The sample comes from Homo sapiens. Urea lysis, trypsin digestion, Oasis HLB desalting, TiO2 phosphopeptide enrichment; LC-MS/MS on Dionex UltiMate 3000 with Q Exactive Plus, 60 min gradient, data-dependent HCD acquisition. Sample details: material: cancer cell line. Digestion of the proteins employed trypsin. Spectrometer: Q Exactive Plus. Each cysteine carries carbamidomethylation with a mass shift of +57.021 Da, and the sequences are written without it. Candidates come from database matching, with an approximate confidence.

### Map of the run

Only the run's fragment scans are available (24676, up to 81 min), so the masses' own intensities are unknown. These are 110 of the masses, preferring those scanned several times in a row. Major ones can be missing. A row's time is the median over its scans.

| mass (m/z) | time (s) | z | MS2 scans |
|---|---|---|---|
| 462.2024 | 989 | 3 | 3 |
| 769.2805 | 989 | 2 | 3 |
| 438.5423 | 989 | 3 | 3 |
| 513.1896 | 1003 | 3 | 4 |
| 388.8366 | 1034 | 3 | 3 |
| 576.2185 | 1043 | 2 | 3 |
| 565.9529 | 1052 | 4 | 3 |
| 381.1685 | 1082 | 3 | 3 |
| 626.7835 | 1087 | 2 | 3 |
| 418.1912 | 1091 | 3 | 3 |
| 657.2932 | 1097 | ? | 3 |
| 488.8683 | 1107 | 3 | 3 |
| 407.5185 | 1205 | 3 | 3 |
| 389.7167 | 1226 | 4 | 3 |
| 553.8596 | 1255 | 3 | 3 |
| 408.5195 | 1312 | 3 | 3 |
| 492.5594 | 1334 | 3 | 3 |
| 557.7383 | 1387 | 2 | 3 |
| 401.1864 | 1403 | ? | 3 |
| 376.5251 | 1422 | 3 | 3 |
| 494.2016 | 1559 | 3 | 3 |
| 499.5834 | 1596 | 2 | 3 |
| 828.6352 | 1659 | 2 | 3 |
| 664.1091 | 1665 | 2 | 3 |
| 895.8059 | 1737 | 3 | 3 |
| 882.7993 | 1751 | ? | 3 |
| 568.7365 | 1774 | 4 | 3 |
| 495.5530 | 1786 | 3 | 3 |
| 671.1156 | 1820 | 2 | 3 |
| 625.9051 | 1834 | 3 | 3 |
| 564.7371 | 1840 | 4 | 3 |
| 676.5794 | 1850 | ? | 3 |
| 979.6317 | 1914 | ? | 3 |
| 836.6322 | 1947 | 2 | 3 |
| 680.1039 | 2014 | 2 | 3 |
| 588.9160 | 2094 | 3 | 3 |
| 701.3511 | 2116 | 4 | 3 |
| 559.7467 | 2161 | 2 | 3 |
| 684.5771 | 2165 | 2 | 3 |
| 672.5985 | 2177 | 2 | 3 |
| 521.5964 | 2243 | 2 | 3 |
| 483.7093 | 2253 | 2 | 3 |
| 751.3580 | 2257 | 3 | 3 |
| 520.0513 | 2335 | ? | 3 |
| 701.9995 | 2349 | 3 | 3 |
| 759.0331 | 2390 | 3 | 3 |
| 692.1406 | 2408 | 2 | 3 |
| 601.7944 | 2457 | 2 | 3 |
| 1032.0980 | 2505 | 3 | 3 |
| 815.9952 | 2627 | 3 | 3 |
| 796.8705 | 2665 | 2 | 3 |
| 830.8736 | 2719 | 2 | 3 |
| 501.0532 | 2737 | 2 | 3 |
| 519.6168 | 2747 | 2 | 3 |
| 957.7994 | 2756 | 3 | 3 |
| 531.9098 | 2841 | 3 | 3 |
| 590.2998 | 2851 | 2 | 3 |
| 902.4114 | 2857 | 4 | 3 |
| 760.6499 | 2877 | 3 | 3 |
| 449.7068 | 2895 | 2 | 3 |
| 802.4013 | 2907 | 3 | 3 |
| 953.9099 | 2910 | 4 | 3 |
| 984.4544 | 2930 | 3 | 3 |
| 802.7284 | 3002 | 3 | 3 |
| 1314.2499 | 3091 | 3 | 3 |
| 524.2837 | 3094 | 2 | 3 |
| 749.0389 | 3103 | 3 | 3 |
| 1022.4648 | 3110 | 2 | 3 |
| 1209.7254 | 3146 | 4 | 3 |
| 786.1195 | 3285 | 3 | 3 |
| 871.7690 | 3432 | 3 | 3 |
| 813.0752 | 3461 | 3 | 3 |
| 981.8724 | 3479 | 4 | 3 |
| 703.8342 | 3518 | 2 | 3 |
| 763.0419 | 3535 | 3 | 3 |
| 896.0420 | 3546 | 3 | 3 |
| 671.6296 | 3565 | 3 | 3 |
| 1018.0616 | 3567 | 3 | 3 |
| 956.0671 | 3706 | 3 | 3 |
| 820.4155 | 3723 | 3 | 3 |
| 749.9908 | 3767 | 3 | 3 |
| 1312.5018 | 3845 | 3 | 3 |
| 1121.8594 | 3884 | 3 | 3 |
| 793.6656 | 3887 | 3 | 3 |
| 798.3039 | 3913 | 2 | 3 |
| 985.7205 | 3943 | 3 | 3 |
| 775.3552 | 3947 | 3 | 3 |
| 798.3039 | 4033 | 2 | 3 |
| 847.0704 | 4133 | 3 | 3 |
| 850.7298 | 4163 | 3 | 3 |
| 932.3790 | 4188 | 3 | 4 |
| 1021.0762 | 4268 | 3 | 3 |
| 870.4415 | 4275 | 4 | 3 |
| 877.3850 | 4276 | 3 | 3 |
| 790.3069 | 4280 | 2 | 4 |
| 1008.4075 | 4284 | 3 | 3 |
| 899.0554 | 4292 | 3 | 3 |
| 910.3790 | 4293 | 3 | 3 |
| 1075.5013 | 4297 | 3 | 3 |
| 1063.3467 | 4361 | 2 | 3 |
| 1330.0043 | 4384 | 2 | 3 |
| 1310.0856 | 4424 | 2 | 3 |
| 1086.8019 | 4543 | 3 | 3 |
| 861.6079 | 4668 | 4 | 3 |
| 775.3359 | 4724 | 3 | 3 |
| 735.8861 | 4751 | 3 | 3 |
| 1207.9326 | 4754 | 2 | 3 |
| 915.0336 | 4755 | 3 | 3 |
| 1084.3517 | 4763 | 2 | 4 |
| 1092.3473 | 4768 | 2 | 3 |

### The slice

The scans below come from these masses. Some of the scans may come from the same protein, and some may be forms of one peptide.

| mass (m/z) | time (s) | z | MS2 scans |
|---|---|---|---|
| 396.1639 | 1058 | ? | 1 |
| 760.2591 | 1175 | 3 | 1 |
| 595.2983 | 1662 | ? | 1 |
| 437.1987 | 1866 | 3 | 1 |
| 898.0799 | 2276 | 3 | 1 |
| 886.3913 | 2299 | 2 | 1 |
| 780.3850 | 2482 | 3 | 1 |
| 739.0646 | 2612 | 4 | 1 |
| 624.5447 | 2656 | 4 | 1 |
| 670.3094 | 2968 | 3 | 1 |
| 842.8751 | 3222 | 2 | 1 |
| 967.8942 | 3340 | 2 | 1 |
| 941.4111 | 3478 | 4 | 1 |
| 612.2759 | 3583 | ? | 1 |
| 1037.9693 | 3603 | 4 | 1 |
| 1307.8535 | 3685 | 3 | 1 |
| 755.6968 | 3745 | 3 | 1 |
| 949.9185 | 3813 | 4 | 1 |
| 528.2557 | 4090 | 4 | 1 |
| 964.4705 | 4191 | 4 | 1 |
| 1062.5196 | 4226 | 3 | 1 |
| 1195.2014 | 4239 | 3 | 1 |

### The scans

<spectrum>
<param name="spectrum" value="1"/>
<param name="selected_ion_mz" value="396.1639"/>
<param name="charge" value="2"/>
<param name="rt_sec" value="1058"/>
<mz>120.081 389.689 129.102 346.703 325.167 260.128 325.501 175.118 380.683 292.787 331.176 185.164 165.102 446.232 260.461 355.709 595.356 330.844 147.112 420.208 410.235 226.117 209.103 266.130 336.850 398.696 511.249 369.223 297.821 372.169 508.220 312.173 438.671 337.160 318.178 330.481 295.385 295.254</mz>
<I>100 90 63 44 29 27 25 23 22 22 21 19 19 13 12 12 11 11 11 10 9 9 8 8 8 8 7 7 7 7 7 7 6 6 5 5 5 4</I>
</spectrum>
Peaks accounted for:
175.118,y1
226.117,b3
312.173,y2
First choice: GPAS[Phospho]SHR 0.25 / GPASS[Phospho]HR 0.05
Same sequence; the site is what is uncertain.
Source protein: Metallo-beta-lactamase domain-containing protein 1 (MBLAC1, A4D2B0), if the peptide is right

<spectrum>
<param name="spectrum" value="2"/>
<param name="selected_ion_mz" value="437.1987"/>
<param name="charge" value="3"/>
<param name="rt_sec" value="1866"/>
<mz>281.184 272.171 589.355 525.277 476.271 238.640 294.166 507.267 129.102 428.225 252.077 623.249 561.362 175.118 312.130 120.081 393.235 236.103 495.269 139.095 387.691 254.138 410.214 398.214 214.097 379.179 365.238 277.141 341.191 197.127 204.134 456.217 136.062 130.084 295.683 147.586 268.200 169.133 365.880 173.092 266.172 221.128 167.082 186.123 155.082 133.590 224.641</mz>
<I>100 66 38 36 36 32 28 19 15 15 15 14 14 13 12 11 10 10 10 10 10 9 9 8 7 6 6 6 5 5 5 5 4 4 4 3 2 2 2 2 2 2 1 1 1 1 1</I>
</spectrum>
Peaks accounted for:
147.586,b2²⁺
175.118,y1
238.640,b4-H3PO4²⁺
266.172,a2
272.171,y2
277.141,b2-NH3
294.166,b2
312.130,y5²⁺
341.191,y3-H3PO4
365.238,a3
393.235,b3
428.225,y4-H3PO4
476.271,b4-H3PO4
525.277,y5-H3PO4
589.355,b5-H3PO4
623.249,y5
First choice: RHVT[Phospho]LPSS[Phospho]PR 0.95 / RHVT[Phospho]LPS[Phospho]SPR 0.05
Same sequence; the site is what is uncertain.
Source protein: E3 ubiquitin-protein ligase UBR4 (UBR4, Q5T4S7)

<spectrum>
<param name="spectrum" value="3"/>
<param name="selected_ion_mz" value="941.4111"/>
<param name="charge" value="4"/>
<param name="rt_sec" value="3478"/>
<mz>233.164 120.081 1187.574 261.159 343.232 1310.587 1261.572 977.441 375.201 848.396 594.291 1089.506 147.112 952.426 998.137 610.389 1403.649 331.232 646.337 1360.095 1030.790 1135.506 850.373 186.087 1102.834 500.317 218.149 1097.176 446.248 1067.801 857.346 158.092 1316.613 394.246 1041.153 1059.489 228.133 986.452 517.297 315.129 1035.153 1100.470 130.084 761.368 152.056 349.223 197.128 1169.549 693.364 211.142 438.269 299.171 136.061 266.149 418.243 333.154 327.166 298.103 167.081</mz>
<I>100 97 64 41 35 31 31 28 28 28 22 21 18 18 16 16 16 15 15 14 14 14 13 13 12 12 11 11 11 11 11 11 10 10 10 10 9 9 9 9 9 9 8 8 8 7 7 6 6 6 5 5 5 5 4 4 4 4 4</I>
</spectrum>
Peaks accounted for:
120.081,immonium F
130.084,y1-NH3
147.112,y1
158.092,internal NA-CO
186.087,internal NA
211.142,internal PL
218.149,y2
228.133,internal LN
233.164,a2
261.159,b2
299.171,internal LNA
315.129,internal NAE
331.232,y3
375.201,b3
517.297,y5
594.291,y11²⁺
646.337,y6
761.368,y7
848.396,y8
977.441,y9
1187.574,y11
1316.613,y12
1360.095,y24-H3PO4²⁺
1403.649,y13
First choice: FLNAEGSGGIVGHDEIS[Phospho]RCS[Phospho]LSEPLESDEADLAK 0.60 / FLNAEGS[Phospho]GGIVGHDEIS[Phospho]RCSLSEPLESDEADLAK 0.15 / FLNAEGS[Phospho]GGIVGHDEISRCS[Phospho]LSEPLESDEADLAK 0.10
Same sequence; the site is what is uncertain.
Source protein: Centromere protein C (CENPC, Q03188)

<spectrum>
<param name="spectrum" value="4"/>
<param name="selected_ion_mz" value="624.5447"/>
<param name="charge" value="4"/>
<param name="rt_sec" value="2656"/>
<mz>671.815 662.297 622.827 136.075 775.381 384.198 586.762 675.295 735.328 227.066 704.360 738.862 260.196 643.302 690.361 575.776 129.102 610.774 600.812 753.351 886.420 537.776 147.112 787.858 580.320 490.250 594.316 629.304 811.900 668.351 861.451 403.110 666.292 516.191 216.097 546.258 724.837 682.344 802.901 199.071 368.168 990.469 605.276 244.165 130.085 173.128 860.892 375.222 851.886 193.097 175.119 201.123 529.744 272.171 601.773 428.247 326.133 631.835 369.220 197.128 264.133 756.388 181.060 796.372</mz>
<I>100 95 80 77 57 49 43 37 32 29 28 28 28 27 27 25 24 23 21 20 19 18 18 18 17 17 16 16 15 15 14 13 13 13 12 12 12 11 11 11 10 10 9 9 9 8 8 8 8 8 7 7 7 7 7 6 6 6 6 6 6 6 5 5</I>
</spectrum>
Peaks accounted for:
129.102,y1-H2O
130.085,y1-NH3
136.075,immonium Y
147.112,y1
216.097,internal SQ
260.196,y2
368.168,b6²⁺
375.222,y3
384.198,b4-H3PO4
403.110,internal GDDD
490.250,y4
529.744,b9²⁺
537.776,b11-H3PO4²⁺
586.762,b11²⁺
594.316,b12-H3PO4²⁺
605.276,y5
622.827,b13-H3PO4²⁺
643.302,b12²⁺
662.297,y6
671.815,b13²⁺
704.360,b14-H3PO4²⁺
735.328,b6
753.351,b14²⁺
775.381,y7
787.858,b15-H2O²⁺
811.900,b16-H3PO4²⁺
851.886,b16-H2O²⁺
860.892,b16²⁺
886.420,y8-NH3
990.469,y9
First choice: RGTS[Phospho]PRPPEGGLGYSQLGDDDLK 0.80 / RGT[Phospho]SPRPPEGGLGYSQLGDDDLK 0.15
Same sequence; the site is what is uncertain.
Source protein: Cyclin-dependent kinase 11A (CDK11A, Q9UQ88) (or a close relative)

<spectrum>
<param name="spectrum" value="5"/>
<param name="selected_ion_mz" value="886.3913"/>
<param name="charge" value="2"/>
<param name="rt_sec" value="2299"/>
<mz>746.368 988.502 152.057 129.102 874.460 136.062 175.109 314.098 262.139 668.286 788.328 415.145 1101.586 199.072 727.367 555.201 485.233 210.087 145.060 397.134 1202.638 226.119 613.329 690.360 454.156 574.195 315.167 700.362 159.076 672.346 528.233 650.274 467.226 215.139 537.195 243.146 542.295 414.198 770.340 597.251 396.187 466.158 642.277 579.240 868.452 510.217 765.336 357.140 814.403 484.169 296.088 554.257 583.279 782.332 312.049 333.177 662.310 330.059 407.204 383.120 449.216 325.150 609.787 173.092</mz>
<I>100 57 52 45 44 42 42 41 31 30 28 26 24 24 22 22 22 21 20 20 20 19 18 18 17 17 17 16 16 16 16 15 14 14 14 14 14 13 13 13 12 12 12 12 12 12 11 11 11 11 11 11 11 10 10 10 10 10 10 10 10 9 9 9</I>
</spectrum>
Peaks accounted for:
159.076,b2
175.109,y2
262.139,y3
315.167,y4-H2O
333.177,y4
357.140,b4-H3PO4
414.198,internal PGSTA
485.233,internal PGSTAA
542.295,y12-H2O²⁺
746.368,y9
874.460,y10
988.502,y11
1101.586,y12
1202.638,y13
First choice: ASS[Phospho]EDTLNKPGSTAASGV 0.85 / AS[Phospho]SEDTLNKPGSTAASGV 0.10
Same sequence; the site is what is uncertain.
Source protein: Cytospin-B (SPECC1, Q5M775)

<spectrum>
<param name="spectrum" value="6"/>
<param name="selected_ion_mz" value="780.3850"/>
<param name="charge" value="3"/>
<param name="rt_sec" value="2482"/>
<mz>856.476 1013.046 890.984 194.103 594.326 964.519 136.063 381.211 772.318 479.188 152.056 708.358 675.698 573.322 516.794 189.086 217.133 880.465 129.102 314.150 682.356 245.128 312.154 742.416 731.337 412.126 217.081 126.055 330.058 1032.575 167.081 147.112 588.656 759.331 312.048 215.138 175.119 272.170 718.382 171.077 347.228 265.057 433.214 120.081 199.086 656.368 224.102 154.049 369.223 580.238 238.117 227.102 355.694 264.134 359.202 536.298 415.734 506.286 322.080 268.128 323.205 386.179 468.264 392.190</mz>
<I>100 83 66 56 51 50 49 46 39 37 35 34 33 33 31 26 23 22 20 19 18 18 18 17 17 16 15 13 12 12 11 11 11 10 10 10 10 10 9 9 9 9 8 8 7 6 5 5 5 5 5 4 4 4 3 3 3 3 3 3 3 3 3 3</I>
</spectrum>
Peaks accounted for:
120.081,immonium F
129.102,y1-H2O
147.112,y1
189.086,a2
217.081,b2
323.205,internal PPK
347.228,y3
355.694,y6²⁺
412.126,internal PFS[Phospho]
468.264,y8²⁺
516.794,y9²⁺
573.322,y5
708.358,y18³⁺
856.476,y15²⁺
890.984,y16-H3PO4²⁺
964.519,y17-H3PO4²⁺
1013.046,y18-H3PO4²⁺
1032.575,y9
First choice: SEPFS[Phospho]PSLRPEPPKHPESIK 0.99
Source protein: Bromodomain-containing protein 4 (BRD4, O60885)

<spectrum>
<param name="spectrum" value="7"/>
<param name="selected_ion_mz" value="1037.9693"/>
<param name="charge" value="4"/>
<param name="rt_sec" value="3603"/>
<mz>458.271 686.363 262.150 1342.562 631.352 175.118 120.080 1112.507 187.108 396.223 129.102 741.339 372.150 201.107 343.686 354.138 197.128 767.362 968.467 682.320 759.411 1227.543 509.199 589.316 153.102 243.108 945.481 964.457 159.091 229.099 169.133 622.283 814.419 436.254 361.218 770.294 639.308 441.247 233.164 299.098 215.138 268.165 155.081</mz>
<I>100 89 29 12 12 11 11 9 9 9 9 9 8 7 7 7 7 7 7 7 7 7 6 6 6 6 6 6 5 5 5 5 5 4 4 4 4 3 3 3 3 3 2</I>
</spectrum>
Peaks accounted for:
120.080,immonium F
155.081,internal PG
169.133,internal PV-CO
175.118,y1
187.108,internal SV
197.128,internal PV
201.107,internal PM-CO
229.099,internal PM
243.108,b2
262.150,y2
268.165,internal PGL
343.686,y6²⁺
354.138,b3-H2O
361.218,y3
372.150,b3
396.223,internal PGLQ
436.254,internal PPLQ
441.247,y4-NH3
458.271,y4
509.199,b5-NH3
589.316,y5
622.283,b6-NH3
639.308,b6
682.320,internal PPLQMD
686.363,y6
767.362,b7
814.419,y7
1342.562,y12-H3PO4
First choice: QNEPGLQTEDVQKPPLQMDNSVFLDDDS[Phospho]NQPMPVSR 0.90
Source protein: UPF0688 protein C1orf174 (C1orf174, Q8IYL3)

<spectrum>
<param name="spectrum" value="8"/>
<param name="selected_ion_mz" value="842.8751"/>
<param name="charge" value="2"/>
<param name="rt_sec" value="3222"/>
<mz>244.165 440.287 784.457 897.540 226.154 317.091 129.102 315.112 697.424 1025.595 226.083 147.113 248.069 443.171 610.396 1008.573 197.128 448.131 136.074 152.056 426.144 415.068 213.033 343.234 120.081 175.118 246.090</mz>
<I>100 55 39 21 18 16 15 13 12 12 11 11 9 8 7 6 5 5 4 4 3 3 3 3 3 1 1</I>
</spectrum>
Peaks accounted for:
129.102,y1-H2O
147.113,y1
197.128,internal PV
226.154,y2-H2O
244.165,y2
246.090,internal MN
248.069,b2
317.091,b3-H3PO4
343.234,y3
415.068,b3
440.287,y4
448.131,b4-H3PO4
610.396,y6
697.424,y7
784.457,y8
897.540,y9
1008.573,y10-NH3
1025.595,y10
First choice: SCS[Phospho]MNQLSSGIPVPK 0.98
Source protein: Stromal interaction molecule 2 (STIM2, Q9P246)

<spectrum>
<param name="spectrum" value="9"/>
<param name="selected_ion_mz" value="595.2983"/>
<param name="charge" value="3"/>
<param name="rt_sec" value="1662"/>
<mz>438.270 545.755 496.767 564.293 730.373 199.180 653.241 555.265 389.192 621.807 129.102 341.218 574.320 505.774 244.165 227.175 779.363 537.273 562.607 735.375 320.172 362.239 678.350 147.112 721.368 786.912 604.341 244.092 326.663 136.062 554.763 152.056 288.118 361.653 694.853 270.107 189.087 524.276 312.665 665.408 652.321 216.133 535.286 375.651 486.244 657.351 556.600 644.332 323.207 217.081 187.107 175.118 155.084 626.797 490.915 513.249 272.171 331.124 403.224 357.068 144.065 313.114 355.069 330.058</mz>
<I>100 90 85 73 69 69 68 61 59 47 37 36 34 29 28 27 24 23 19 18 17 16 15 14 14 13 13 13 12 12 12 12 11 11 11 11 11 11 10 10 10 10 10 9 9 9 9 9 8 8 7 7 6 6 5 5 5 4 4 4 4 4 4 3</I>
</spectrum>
Peaks accounted for:
129.102,y1-H2O
147.112,y1
199.180,a2
227.175,b2
270.107,internal ATD-H2O
288.118,internal ATD
362.239,y3
574.320,y5
626.797,y11-H2O²⁺
644.332,y12-H3PO4²⁺
657.351,y6-H3PO4
694.853,y13-H3PO4²⁺
730.373,y14-H3PO4²⁺
779.363,y14²⁺
786.912,y15-H3PO4²⁺
First choice: ILATDVSSKNT[Phospho]PDSKK 0.60 / ILATDVS[Phospho]SKNTPDSKK 0.20 / ILATDVSS[Phospho]KNTPDSKK 0.15
Same sequence; the site is what is uncertain.
Source protein: Centromere protein C (CENPC, Q03188)

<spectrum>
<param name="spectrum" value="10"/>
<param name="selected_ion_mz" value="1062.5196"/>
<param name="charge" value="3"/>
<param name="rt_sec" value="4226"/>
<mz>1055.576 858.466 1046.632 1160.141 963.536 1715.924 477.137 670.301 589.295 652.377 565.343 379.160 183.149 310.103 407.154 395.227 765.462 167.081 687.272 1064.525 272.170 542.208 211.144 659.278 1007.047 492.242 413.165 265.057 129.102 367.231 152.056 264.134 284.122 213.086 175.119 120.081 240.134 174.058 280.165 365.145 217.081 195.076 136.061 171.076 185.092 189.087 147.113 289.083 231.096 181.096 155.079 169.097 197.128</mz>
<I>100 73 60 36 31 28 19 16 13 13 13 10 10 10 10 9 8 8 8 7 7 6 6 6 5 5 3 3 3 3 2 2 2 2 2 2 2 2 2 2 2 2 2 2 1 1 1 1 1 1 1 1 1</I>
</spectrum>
Peaks accounted for:
155.079,internal PG
167.081,internal PS-H2O
174.058,b1
175.119,y1
183.149,internal PL-CO
185.092,internal PS
189.087,internal DT-CO
197.128,internal PV
211.144,internal PL
213.086,internal PD
217.081,internal DT
265.057,internal PS[Phospho]
272.170,y2
284.122,internal PGE
289.083,b2
395.227,internal PLPS
413.165,internal PGEE
477.137,internal PS[Phospho]PD
542.208,internal PGEEE
565.343,y5
652.377,y6
670.301,internal PGEEEK
687.272,internal PS[Phospho]PDPL
765.462,y7
858.466,y16²⁺
963.536,y18²⁺
1007.047,y19²⁺
1046.632,y10
1055.576,y20²⁺
1715.924,y16
First choice: [Acetyl]-MDTPS[Phospho]PDPLPSPLPGEEEKPLALSPPVPR 0.55 / [Acetyl]-MDT[Phospho]PSPDPLPSPLPGEEEKPLALSPPVPR 0.35
Same sequence; the site is what is uncertain.
Source protein: Zinc finger protein 524 (ZNF524, Q96C55)

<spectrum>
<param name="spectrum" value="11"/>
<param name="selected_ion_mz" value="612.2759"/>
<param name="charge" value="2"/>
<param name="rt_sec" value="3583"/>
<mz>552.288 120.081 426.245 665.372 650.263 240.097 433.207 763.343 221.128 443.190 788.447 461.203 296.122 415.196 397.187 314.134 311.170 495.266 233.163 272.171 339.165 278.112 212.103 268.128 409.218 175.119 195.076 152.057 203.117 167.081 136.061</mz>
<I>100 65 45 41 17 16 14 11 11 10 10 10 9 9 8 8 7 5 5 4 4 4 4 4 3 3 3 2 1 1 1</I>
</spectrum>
Peaks accounted for:
120.081,immonium F
175.119,y1
195.076,b2-H2O
272.171,y2
296.122,b3-H2O
314.134,b3
409.218,y4-NH3
426.245,y4
433.207,a4
443.190,b4-H2O
461.203,b4
495.266,y5-H3PO4
552.288,y6-H3PO4
650.263,y6
665.372,y7-H3PO4
763.343,y7
First choice: [Gln->pyro-Glu]-QTTFLGS[Phospho]PGPR 0.99
Source protein: Oxysterol-binding protein-related protein 5 (OSBPL5, Q9H0X9)

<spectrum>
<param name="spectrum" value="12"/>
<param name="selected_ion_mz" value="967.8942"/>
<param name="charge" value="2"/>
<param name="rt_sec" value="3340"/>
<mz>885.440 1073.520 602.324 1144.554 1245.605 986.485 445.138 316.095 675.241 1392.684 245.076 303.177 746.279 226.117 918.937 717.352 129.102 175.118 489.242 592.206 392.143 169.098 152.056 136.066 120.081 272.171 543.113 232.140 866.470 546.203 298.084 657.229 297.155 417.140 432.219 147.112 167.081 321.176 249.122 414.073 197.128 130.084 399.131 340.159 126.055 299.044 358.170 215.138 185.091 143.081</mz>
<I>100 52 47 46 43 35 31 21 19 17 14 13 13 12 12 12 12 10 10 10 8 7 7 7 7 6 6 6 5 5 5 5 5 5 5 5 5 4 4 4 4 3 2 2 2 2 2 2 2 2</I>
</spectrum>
Peaks accounted for:
120.081,immonium F
169.098,internal PA
175.118,y1
232.140,y2
245.076,internal DE
249.122,internal FT
299.044,b2
303.177,y3
316.095,b3-H3PO4
392.143,internal DEF
414.073,b3
432.219,y4
445.138,b4-H3PO4
489.242,y5
543.113,b4
592.206,b5-H3PO4
602.324,y6
717.352,y7
885.440,y9
986.485,y10
1073.520,y11
1144.554,y12
1245.605,y13
1392.684,y14
First choice: S[Phospho]MDEFTASTPADLGEAGR 0.99
Source protein: Wings apart-like protein homolog (WAPL, Q7Z5K2)

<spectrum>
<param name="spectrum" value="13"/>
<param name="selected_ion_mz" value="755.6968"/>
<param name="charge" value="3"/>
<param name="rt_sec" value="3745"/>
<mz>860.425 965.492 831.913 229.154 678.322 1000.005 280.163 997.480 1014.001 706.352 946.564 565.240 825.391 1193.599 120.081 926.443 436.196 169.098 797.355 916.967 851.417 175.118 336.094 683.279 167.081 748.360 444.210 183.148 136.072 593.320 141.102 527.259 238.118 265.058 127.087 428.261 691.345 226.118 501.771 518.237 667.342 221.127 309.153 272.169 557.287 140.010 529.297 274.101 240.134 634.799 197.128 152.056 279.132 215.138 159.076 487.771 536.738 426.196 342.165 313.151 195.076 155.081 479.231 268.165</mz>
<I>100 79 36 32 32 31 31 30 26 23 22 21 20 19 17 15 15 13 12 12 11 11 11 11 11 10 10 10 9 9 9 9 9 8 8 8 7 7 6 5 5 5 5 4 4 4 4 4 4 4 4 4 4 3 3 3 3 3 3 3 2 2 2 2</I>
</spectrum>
Peaks accounted for:
120.081,immonium F
127.087,internal GP-CO
141.102,a2
155.081,internal GP
169.098,b2
175.118,y1
197.128,internal PV
238.118,b3-H3PO4
265.058,internal PS[Phospho]
268.165,internal PLG
336.094,b3
436.196,y3
479.231,b9²⁺
536.738,b10²⁺
565.240,y4
634.799,b12²⁺
678.322,y5
825.391,y6
831.913,y14²⁺
851.417,y15-H2O²⁺
860.425,y15²⁺
916.967,y16²⁺
926.443,y7
965.492,y17²⁺
997.480,y8
1000.005,y18-H3PO4²⁺
1193.599,y10
First choice: APS[Phospho]PLGPTRDPVATFLETCR 0.99
Source protein: Fanconi anemia core complex-associated protein 100 (FAAP100, Q0VG06)

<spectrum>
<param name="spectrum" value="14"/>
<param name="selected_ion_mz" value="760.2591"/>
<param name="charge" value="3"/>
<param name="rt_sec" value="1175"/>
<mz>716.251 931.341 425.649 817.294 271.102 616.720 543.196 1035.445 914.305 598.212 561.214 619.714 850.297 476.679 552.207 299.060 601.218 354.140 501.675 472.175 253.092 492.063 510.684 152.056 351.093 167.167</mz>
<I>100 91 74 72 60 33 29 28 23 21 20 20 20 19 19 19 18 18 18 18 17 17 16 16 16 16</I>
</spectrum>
Peaks accounted for:
253.092,y2-H2O
271.102,y2
354.140,b3
425.649,b7²⁺
472.175,y4
510.684,b9-H3PO4²⁺
561.214,b10-H3PO4²⁺
598.212,b5
601.218,y5
716.251,y6
817.294,y7
850.297,b7
914.305,y8-NH3
931.341,y8
First choice: DTHEDHDTS[Phospho]TENTDESNHD 0.60 / DTHEDHDT[Phospho]STENTDESNHD 0.35
Same sequence; the site is what is uncertain.
Source protein: Ran-specific GTPase-activating protein (RANBP1, P43487)

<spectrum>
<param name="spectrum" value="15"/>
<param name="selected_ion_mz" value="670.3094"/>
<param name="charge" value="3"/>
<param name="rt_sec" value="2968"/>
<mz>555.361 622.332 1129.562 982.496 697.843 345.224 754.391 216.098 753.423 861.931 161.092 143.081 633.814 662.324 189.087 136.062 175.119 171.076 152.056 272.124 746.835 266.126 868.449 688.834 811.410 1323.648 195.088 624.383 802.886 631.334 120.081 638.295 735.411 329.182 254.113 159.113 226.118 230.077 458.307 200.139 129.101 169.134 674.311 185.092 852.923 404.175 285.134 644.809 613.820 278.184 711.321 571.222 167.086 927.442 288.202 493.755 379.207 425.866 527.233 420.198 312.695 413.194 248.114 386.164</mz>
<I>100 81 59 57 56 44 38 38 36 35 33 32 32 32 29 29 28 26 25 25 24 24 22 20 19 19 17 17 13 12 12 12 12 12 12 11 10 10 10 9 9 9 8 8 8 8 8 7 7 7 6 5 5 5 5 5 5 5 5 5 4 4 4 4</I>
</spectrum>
Peaks accounted for:
120.081,immonium F
161.092,a2
171.076,b2-H2O
175.119,y1
189.087,b2
195.088,internal GH
216.098,internal TN
230.077,internal ND
266.126,internal AGH
272.124,b3-H2O
278.184,y5²⁺
285.134,internal HF
288.202,y2
312.695,y6-H3PO4²⁺
329.182,internal TNI
345.224,y3
379.207,internal IAGH
386.164,b4-H2O
404.175,b4
413.194,internal AGHF
458.307,y4
555.361,y5
624.383,y6-H3PO4
633.814,y11-H3PO4²⁺
662.324,y12-H3PO4²⁺
697.843,y13-H3PO4²⁺
711.321,y12²⁺
746.835,y13²⁺
753.423,y7-H3PO4
754.391,y14-H3PO4²⁺
811.410,y15-H3PO4²⁺
861.931,y16-H3PO4²⁺
868.449,y8-H3PO4
982.496,y9-H3PO4
1129.562,y10-H3PO4
1323.648,y12-H3PO4
First choice: STTNIAGHFNDES[Phospho]PLGLR 0.99
Source protein: Rho guanine nucleotide exchange factor 2 (ARHGEF2, Q92974)

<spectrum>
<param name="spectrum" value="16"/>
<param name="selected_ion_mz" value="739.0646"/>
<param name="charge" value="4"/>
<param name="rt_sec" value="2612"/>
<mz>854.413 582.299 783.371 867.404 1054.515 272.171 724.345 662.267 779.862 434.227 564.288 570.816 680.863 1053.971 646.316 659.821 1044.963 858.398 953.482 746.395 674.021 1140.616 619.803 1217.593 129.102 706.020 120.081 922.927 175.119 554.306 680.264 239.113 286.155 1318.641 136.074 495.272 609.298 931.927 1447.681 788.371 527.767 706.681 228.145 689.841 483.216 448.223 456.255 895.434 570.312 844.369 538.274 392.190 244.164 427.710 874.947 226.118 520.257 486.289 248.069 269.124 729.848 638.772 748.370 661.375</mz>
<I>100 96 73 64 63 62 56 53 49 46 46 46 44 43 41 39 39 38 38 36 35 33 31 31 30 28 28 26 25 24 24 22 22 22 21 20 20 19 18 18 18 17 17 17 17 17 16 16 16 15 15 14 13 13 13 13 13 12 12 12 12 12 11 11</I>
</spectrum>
Peaks accounted for:
120.081,immonium F
136.074,immonium Y
175.119,y1
228.145,b2
392.190,y6²⁺
427.710,y7²⁺
495.272,b5-H3PO4
527.767,y9²⁺
582.299,b6-H3PO4
609.298,y10²⁺
646.316,y5
659.821,y11²⁺
662.267,b6-H2O
724.345,y12²⁺
779.862,y13-NH3²⁺
783.371,y6
788.371,y13²⁺
854.413,y7
858.398,y15-H2O²⁺
867.404,y15²⁺
922.927,y16-H2O²⁺
931.927,y16²⁺
953.482,y8
1054.515,y9
1217.593,y10
1318.641,y11
1447.681,y12
First choice: RAPS[Phospho]TSPS[Phospho]FEGTQETYTVAHEENVR 0.40 / RAPSTS[Phospho]PS[Phospho]FEGTQETYTVAHEENVR 0.30 / RAPST[Phospho]SPS[Phospho]FEGTQETYTVAHEENVR 0.10 / RAPS[Phospho]TS[Phospho]PSFEGTQETYTVAHEENVR 0.05
Same sequence; the site is what is uncertain.
Source protein: MAPK regulated corepressor interacting protein 2 (MCRIP2, Q9BUT9)

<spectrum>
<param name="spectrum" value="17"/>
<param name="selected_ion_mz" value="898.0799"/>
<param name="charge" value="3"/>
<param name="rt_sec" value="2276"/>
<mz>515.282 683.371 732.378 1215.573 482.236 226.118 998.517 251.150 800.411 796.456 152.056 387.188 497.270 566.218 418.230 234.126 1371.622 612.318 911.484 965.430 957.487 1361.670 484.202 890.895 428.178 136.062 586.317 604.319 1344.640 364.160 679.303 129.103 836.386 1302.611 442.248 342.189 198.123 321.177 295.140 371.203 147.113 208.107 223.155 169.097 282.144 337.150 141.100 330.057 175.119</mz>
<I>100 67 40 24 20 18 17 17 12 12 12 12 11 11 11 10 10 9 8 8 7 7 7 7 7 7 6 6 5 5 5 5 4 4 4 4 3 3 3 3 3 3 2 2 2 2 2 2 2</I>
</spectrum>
Peaks accounted for:
129.103,y1-H2O
147.113,y1
169.097,internal PA
198.123,internal PQ-CO
223.155,a2
226.118,internal PQ
251.150,b2
282.144,internal PPS
321.177,y3
342.189,y7²⁺
418.230,y4
428.178,internal PQSD
482.236,internal PQQQ
484.202,internal PQEE
497.270,y5-H2O
515.282,y5
586.317,y6
604.319,b5
612.318,y12²⁺
683.371,y7
732.378,b6
796.456,y8
911.484,y9
957.487,b8
998.517,y10
1215.573,b10
1302.611,b11
1371.622,b12-H3PO4
First choice: IHPQQQPQEESS[Phospho]PQSDIPAPPSSK 0.95
Source protein: Neutrophil cytosol factor 2 (NCF2, P19878)

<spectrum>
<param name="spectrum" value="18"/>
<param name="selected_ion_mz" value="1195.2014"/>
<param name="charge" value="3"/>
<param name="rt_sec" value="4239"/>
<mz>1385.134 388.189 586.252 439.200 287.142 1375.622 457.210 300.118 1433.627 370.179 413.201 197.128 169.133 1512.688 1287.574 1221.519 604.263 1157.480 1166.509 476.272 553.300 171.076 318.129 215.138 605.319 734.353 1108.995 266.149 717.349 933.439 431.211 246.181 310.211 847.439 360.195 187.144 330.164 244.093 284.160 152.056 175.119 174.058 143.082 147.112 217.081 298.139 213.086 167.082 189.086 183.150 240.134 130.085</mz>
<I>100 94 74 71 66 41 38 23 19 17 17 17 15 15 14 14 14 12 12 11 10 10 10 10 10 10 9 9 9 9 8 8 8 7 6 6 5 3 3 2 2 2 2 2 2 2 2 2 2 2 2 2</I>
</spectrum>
Peaks accounted for:
130.085,y1-NH3
147.112,y1
169.133,internal PV-CO
171.076,internal TS-H2O
174.058,b1
187.144,internal IT-CO
189.086,internal TS
197.128,internal PV
215.138,internal IT
217.081,internal SE
244.093,internal QD
246.181,y2
287.142,b2
300.118,internal TSE-H2O
310.211,internal LPV
318.129,internal TSE
330.164,internal SEL
360.195,a3
370.179,b3-H2O
388.189,b3
431.211,internal ITSE
457.210,b4-H2O
476.272,y4
553.300,internal PVLQD
586.252,b5-H2O
604.263,b5
717.349,b6
734.353,y6
847.439,y7
1108.995,y21-H3PO4²⁺
1166.509,y22-H3PO4²⁺
1375.622,y13-H3PO4
1385.134,y26-H3PO4²⁺
1512.688,y14-H3PO4
First choice: [Acetyl]-MITSELPVLQDSTNETTAHSDAGS[Phospho]ELEETEVK 0.75 / [Acetyl]-MITSELPVLQDSTNETTAHS[Phospho]DAGSELEETEVK 0.10
Same sequence; the site is what is uncertain.
Source protein: Cohesin subunit SA-1 (STAG1, Q8WVM7)

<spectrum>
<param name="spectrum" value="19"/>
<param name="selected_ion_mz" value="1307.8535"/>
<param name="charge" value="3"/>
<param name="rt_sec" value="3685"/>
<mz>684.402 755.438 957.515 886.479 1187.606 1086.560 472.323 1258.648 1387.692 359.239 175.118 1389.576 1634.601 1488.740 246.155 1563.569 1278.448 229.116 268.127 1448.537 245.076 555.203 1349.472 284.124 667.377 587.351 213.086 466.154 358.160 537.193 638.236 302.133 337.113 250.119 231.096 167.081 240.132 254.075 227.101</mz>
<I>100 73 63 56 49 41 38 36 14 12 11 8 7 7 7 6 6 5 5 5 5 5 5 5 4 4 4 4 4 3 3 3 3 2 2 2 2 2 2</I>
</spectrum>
Peaks accounted for:
175.118,y1
213.086,internal PD
227.101,internal EP
229.116,b2
231.096,internal TE
245.076,internal DE
246.155,y2
284.124,internal APD
302.133,internal TEA
358.160,b3
359.239,y3
472.323,y4
587.351,y5
667.377,y6-NH3
684.402,y6
755.438,y7
886.479,y8
957.515,y9
1086.560,y10
1187.606,y11
1258.648,y12
1387.692,y13
1389.576,b12
1488.740,y14
First choice: IDEPSTPYHSMMGDDEDACS[Phospho]DTEATEAMAPDILAR 0.45 / IDEPST[Phospho]PYHSMMGDDEDACSDTEATEAMAPDILAR 0.25 / IDEPS[Phospho]TPYHSMMGDDEDACSDTEATEAMAPDILAR 0.15 / IDEPSTPYHS[Phospho]MMGDDEDACSDTEATEAMAPDILAR 0.10
Same sequence; the site is what is uncertain.
Source protein: Protein phosphatase inhibitor 2 (PPP1R2, P41236)

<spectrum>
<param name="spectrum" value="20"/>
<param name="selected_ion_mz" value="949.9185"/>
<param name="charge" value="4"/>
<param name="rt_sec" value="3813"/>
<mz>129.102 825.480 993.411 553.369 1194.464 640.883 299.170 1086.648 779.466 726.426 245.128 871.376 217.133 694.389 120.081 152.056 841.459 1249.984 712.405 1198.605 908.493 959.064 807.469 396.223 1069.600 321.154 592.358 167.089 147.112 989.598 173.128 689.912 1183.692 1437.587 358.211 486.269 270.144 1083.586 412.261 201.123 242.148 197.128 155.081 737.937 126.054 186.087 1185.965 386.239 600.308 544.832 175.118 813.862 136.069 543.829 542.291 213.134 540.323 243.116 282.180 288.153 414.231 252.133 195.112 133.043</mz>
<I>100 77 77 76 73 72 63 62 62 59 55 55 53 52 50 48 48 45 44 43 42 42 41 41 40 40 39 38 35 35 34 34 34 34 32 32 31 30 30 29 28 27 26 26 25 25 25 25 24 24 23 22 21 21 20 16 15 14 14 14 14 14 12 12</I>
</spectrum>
Peaks accounted for:
120.081,immonium F
129.102,y1-H2O
133.043,immonium C(cam)
147.112,y1
299.170,internal LGQ
358.211,internal IPF
386.239,a5
396.223,b5-H2O
412.261,y3
414.231,b5
486.269,internal QIPF
540.323,y4
542.291,y9²⁺
600.308,internal PFLQN
694.389,b8-H2O
712.405,b8
726.426,y6
807.469,b9-H2O
813.862,y14-H3PO4²⁺
825.480,b9
841.459,y7
871.376,y15-H3PO4²⁺
993.411,y17-H3PO4²⁺
1069.600,b11
1083.586,y9
1198.605,y10
1437.587,y24-H3PO4²⁺
First choice: LGGSVLGQIPFLQNCEDEDS[Phospho]DEDDELDSVQHKK 0.90
Source protein: Striatin-4 (STRN4, Q9NRL3)

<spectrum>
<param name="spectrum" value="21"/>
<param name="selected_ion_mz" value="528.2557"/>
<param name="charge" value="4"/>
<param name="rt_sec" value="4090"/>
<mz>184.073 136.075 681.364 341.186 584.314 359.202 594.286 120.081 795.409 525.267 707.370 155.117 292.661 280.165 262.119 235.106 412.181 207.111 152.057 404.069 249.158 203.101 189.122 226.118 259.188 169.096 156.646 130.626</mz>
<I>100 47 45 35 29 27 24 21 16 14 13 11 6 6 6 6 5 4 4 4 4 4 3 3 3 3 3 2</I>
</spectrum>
Peaks accounted for:
120.081,immonium F
136.075,immonium Y
169.096,internal PA
207.111,internal SF-CO
226.118,internal PQ
235.106,internal SF
262.119,internal FN
280.165,b3-H3PO4
292.661,y5²⁺
341.186,y6²⁺
359.202,y3
412.181,internal PAGDA
525.267,internal PAGDAL
584.314,y5
594.286,b7-H3PO4
681.364,y6
707.370,b8-H3PO4
795.409,y7
First choice: S[Phospho]LPAGDALYLSFNPPQPSR 0.85
Source protein: Rho guanine nucleotide exchange factor 2 (ARHGEF2, Q92974)

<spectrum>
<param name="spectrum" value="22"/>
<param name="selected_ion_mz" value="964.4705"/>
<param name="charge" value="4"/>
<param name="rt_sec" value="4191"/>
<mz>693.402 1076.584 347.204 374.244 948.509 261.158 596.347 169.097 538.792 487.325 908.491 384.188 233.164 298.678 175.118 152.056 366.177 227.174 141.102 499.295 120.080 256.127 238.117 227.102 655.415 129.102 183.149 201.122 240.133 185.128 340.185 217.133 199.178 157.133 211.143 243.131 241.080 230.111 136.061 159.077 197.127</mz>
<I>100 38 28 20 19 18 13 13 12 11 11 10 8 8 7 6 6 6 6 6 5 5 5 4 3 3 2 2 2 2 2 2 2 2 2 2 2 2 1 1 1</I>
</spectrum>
Peaks accounted for:
120.080,immonium F
141.102,internal AP-CO
157.133,internal LA-CO
159.077,internal AS
169.097,internal AP
175.118,y1
185.128,internal LA
199.178,internal LL-CO
227.174,internal LL
233.164,a2
238.117,internal PAS-H2O
240.133,internal APA
256.127,internal PAS
261.158,b2
298.678,y5²⁺
347.204,y6²⁺
374.244,b3
384.188,internal PASQ
487.325,b4
499.295,y4
538.792,y10²⁺
596.347,y5
693.402,y6
908.491,y8
1076.584,y10
First choice: IFLLIQSVLASSADADHS[Phospho]PSSQGSSEAPASQPPPQVR 0.30 / IFLLIQSVLASSADADHSPSSQGSS[Phospho]EAPASQPPPQVR 0.10 / IFLLIQS[Phospho]VLASSADADHSPSSQGSSEAPASQPPPQVR 0.10 / IFLLIQSVLASSADADHSPSSQGS[Phospho]SEAPASQPPPQVR 0.05
Same sequence; the site is what is uncertain.
Source protein: Condensin-2 complex subunit D3 (NCAPD3, P42695), if the peptide is right

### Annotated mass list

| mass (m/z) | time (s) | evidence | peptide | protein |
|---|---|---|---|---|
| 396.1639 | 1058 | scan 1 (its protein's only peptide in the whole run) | GPAS[Phospho]SHR (only a guess) | MBLAC1, if the peptide is right (rests on one peptide) |
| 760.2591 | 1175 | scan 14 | DTHEDHDTS[Phospho]TENTDESNHD (site uncertain) | RANBP1 |
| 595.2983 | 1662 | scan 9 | ILATDVSSKNT[Phospho]PDSKK (site uncertain) | CENPC |
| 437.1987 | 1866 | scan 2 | RHVT[Phospho]LPSS[Phospho]PR (site uncertain) | UBR4 |
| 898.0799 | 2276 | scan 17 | IHPQQQPQEESS[Phospho]PQSDIPAPPSSK | NCF2 |
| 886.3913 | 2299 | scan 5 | ASS[Phospho]EDTLNKPGSTAASGV (site uncertain) | SPECC1 |
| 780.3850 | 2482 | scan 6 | SEPFS[Phospho]PSLRPEPPKHPESIK | BRD4 |
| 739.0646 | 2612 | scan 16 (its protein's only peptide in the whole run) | RAPS[Phospho]TSPS[Phospho]FEGTQETYTVAHEENVR (site uncertain) | MCRIP2 (rests on one peptide) |
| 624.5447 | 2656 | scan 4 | RGTS[Phospho]PRPPEGGLGYSQLGDDDLK (site uncertain) | CDK11A (or a close relative) |
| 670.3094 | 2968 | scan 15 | STTNIAGHFNDES[Phospho]PLGLR | ARHGEF2 |
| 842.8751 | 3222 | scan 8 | SCS[Phospho]MNQLSSGIPVPK | STIM2 |
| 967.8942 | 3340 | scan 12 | S[Phospho]MDEFTASTPADLGEAGR | WAPL |
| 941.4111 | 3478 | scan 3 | FLNAEGSGGIVGHDEIS[Phospho]RCS[Phospho]LSEPLESDEADLAK (site uncertain) | CENPC |
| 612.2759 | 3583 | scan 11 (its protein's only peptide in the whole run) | [Gln->pyro-Glu]-QTTFLGS[Phospho]PGPR | OSBPL5 (rests on one peptide) |
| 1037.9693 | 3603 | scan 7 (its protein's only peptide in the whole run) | QNEPGLQTEDVQKPPLQMDNSVFLDDDS[Phospho]NQPMPVSR | C1orf174 (rests on one peptide) |
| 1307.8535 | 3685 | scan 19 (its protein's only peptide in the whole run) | IDEPSTPYHSMMGDDEDACS[Phospho]DTEATEAMAPDILAR (site uncertain) | PPP1R2 (rests on one peptide) |
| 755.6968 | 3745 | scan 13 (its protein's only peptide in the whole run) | APS[Phospho]PLGPTRDPVATFLETCR | FAAP100 (rests on one peptide) |
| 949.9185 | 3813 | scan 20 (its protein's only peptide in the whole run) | LGGSVLGQIPFLQNCEDEDS[Phospho]DEDDELDSVQHKK | STRN4 (rests on one peptide) |
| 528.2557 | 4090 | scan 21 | S[Phospho]LPAGDALYLSFNPPQPSR | ARHGEF2 |
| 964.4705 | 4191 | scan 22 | IFLLIQSVLASSADADHS[Phospho]PSSQGSSEAPASQPPPQVR (only a guess) | NCAPD3, if the peptide is right |
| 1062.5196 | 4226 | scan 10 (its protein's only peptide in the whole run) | [Acetyl]-MDTPS[Phospho]PDPLPSPLPGEEEKPLALSPPVPR (site uncertain) | ZNF524 (rests on one peptide) |
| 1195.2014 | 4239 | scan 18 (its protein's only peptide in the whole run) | [Acetyl]-MITSELPVLQDSTNETTAHSDAGS[Phospho]ELEETEVK (site uncertain) | STAG1 (rests on one peptide) |

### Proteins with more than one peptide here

- Scans 3 and 9: 2 peptides of Centromere protein C (CENPC, Q03188). These scans cover residues 120-135 and 594-627 of its 943 residues.
- Scans 15 and 21: 2 peptides of Rho guanine nucleotide exchange factor 2 (ARHGEF2, Q92974). These scans cover residues 151-168 and 886-904 of its 986 residues.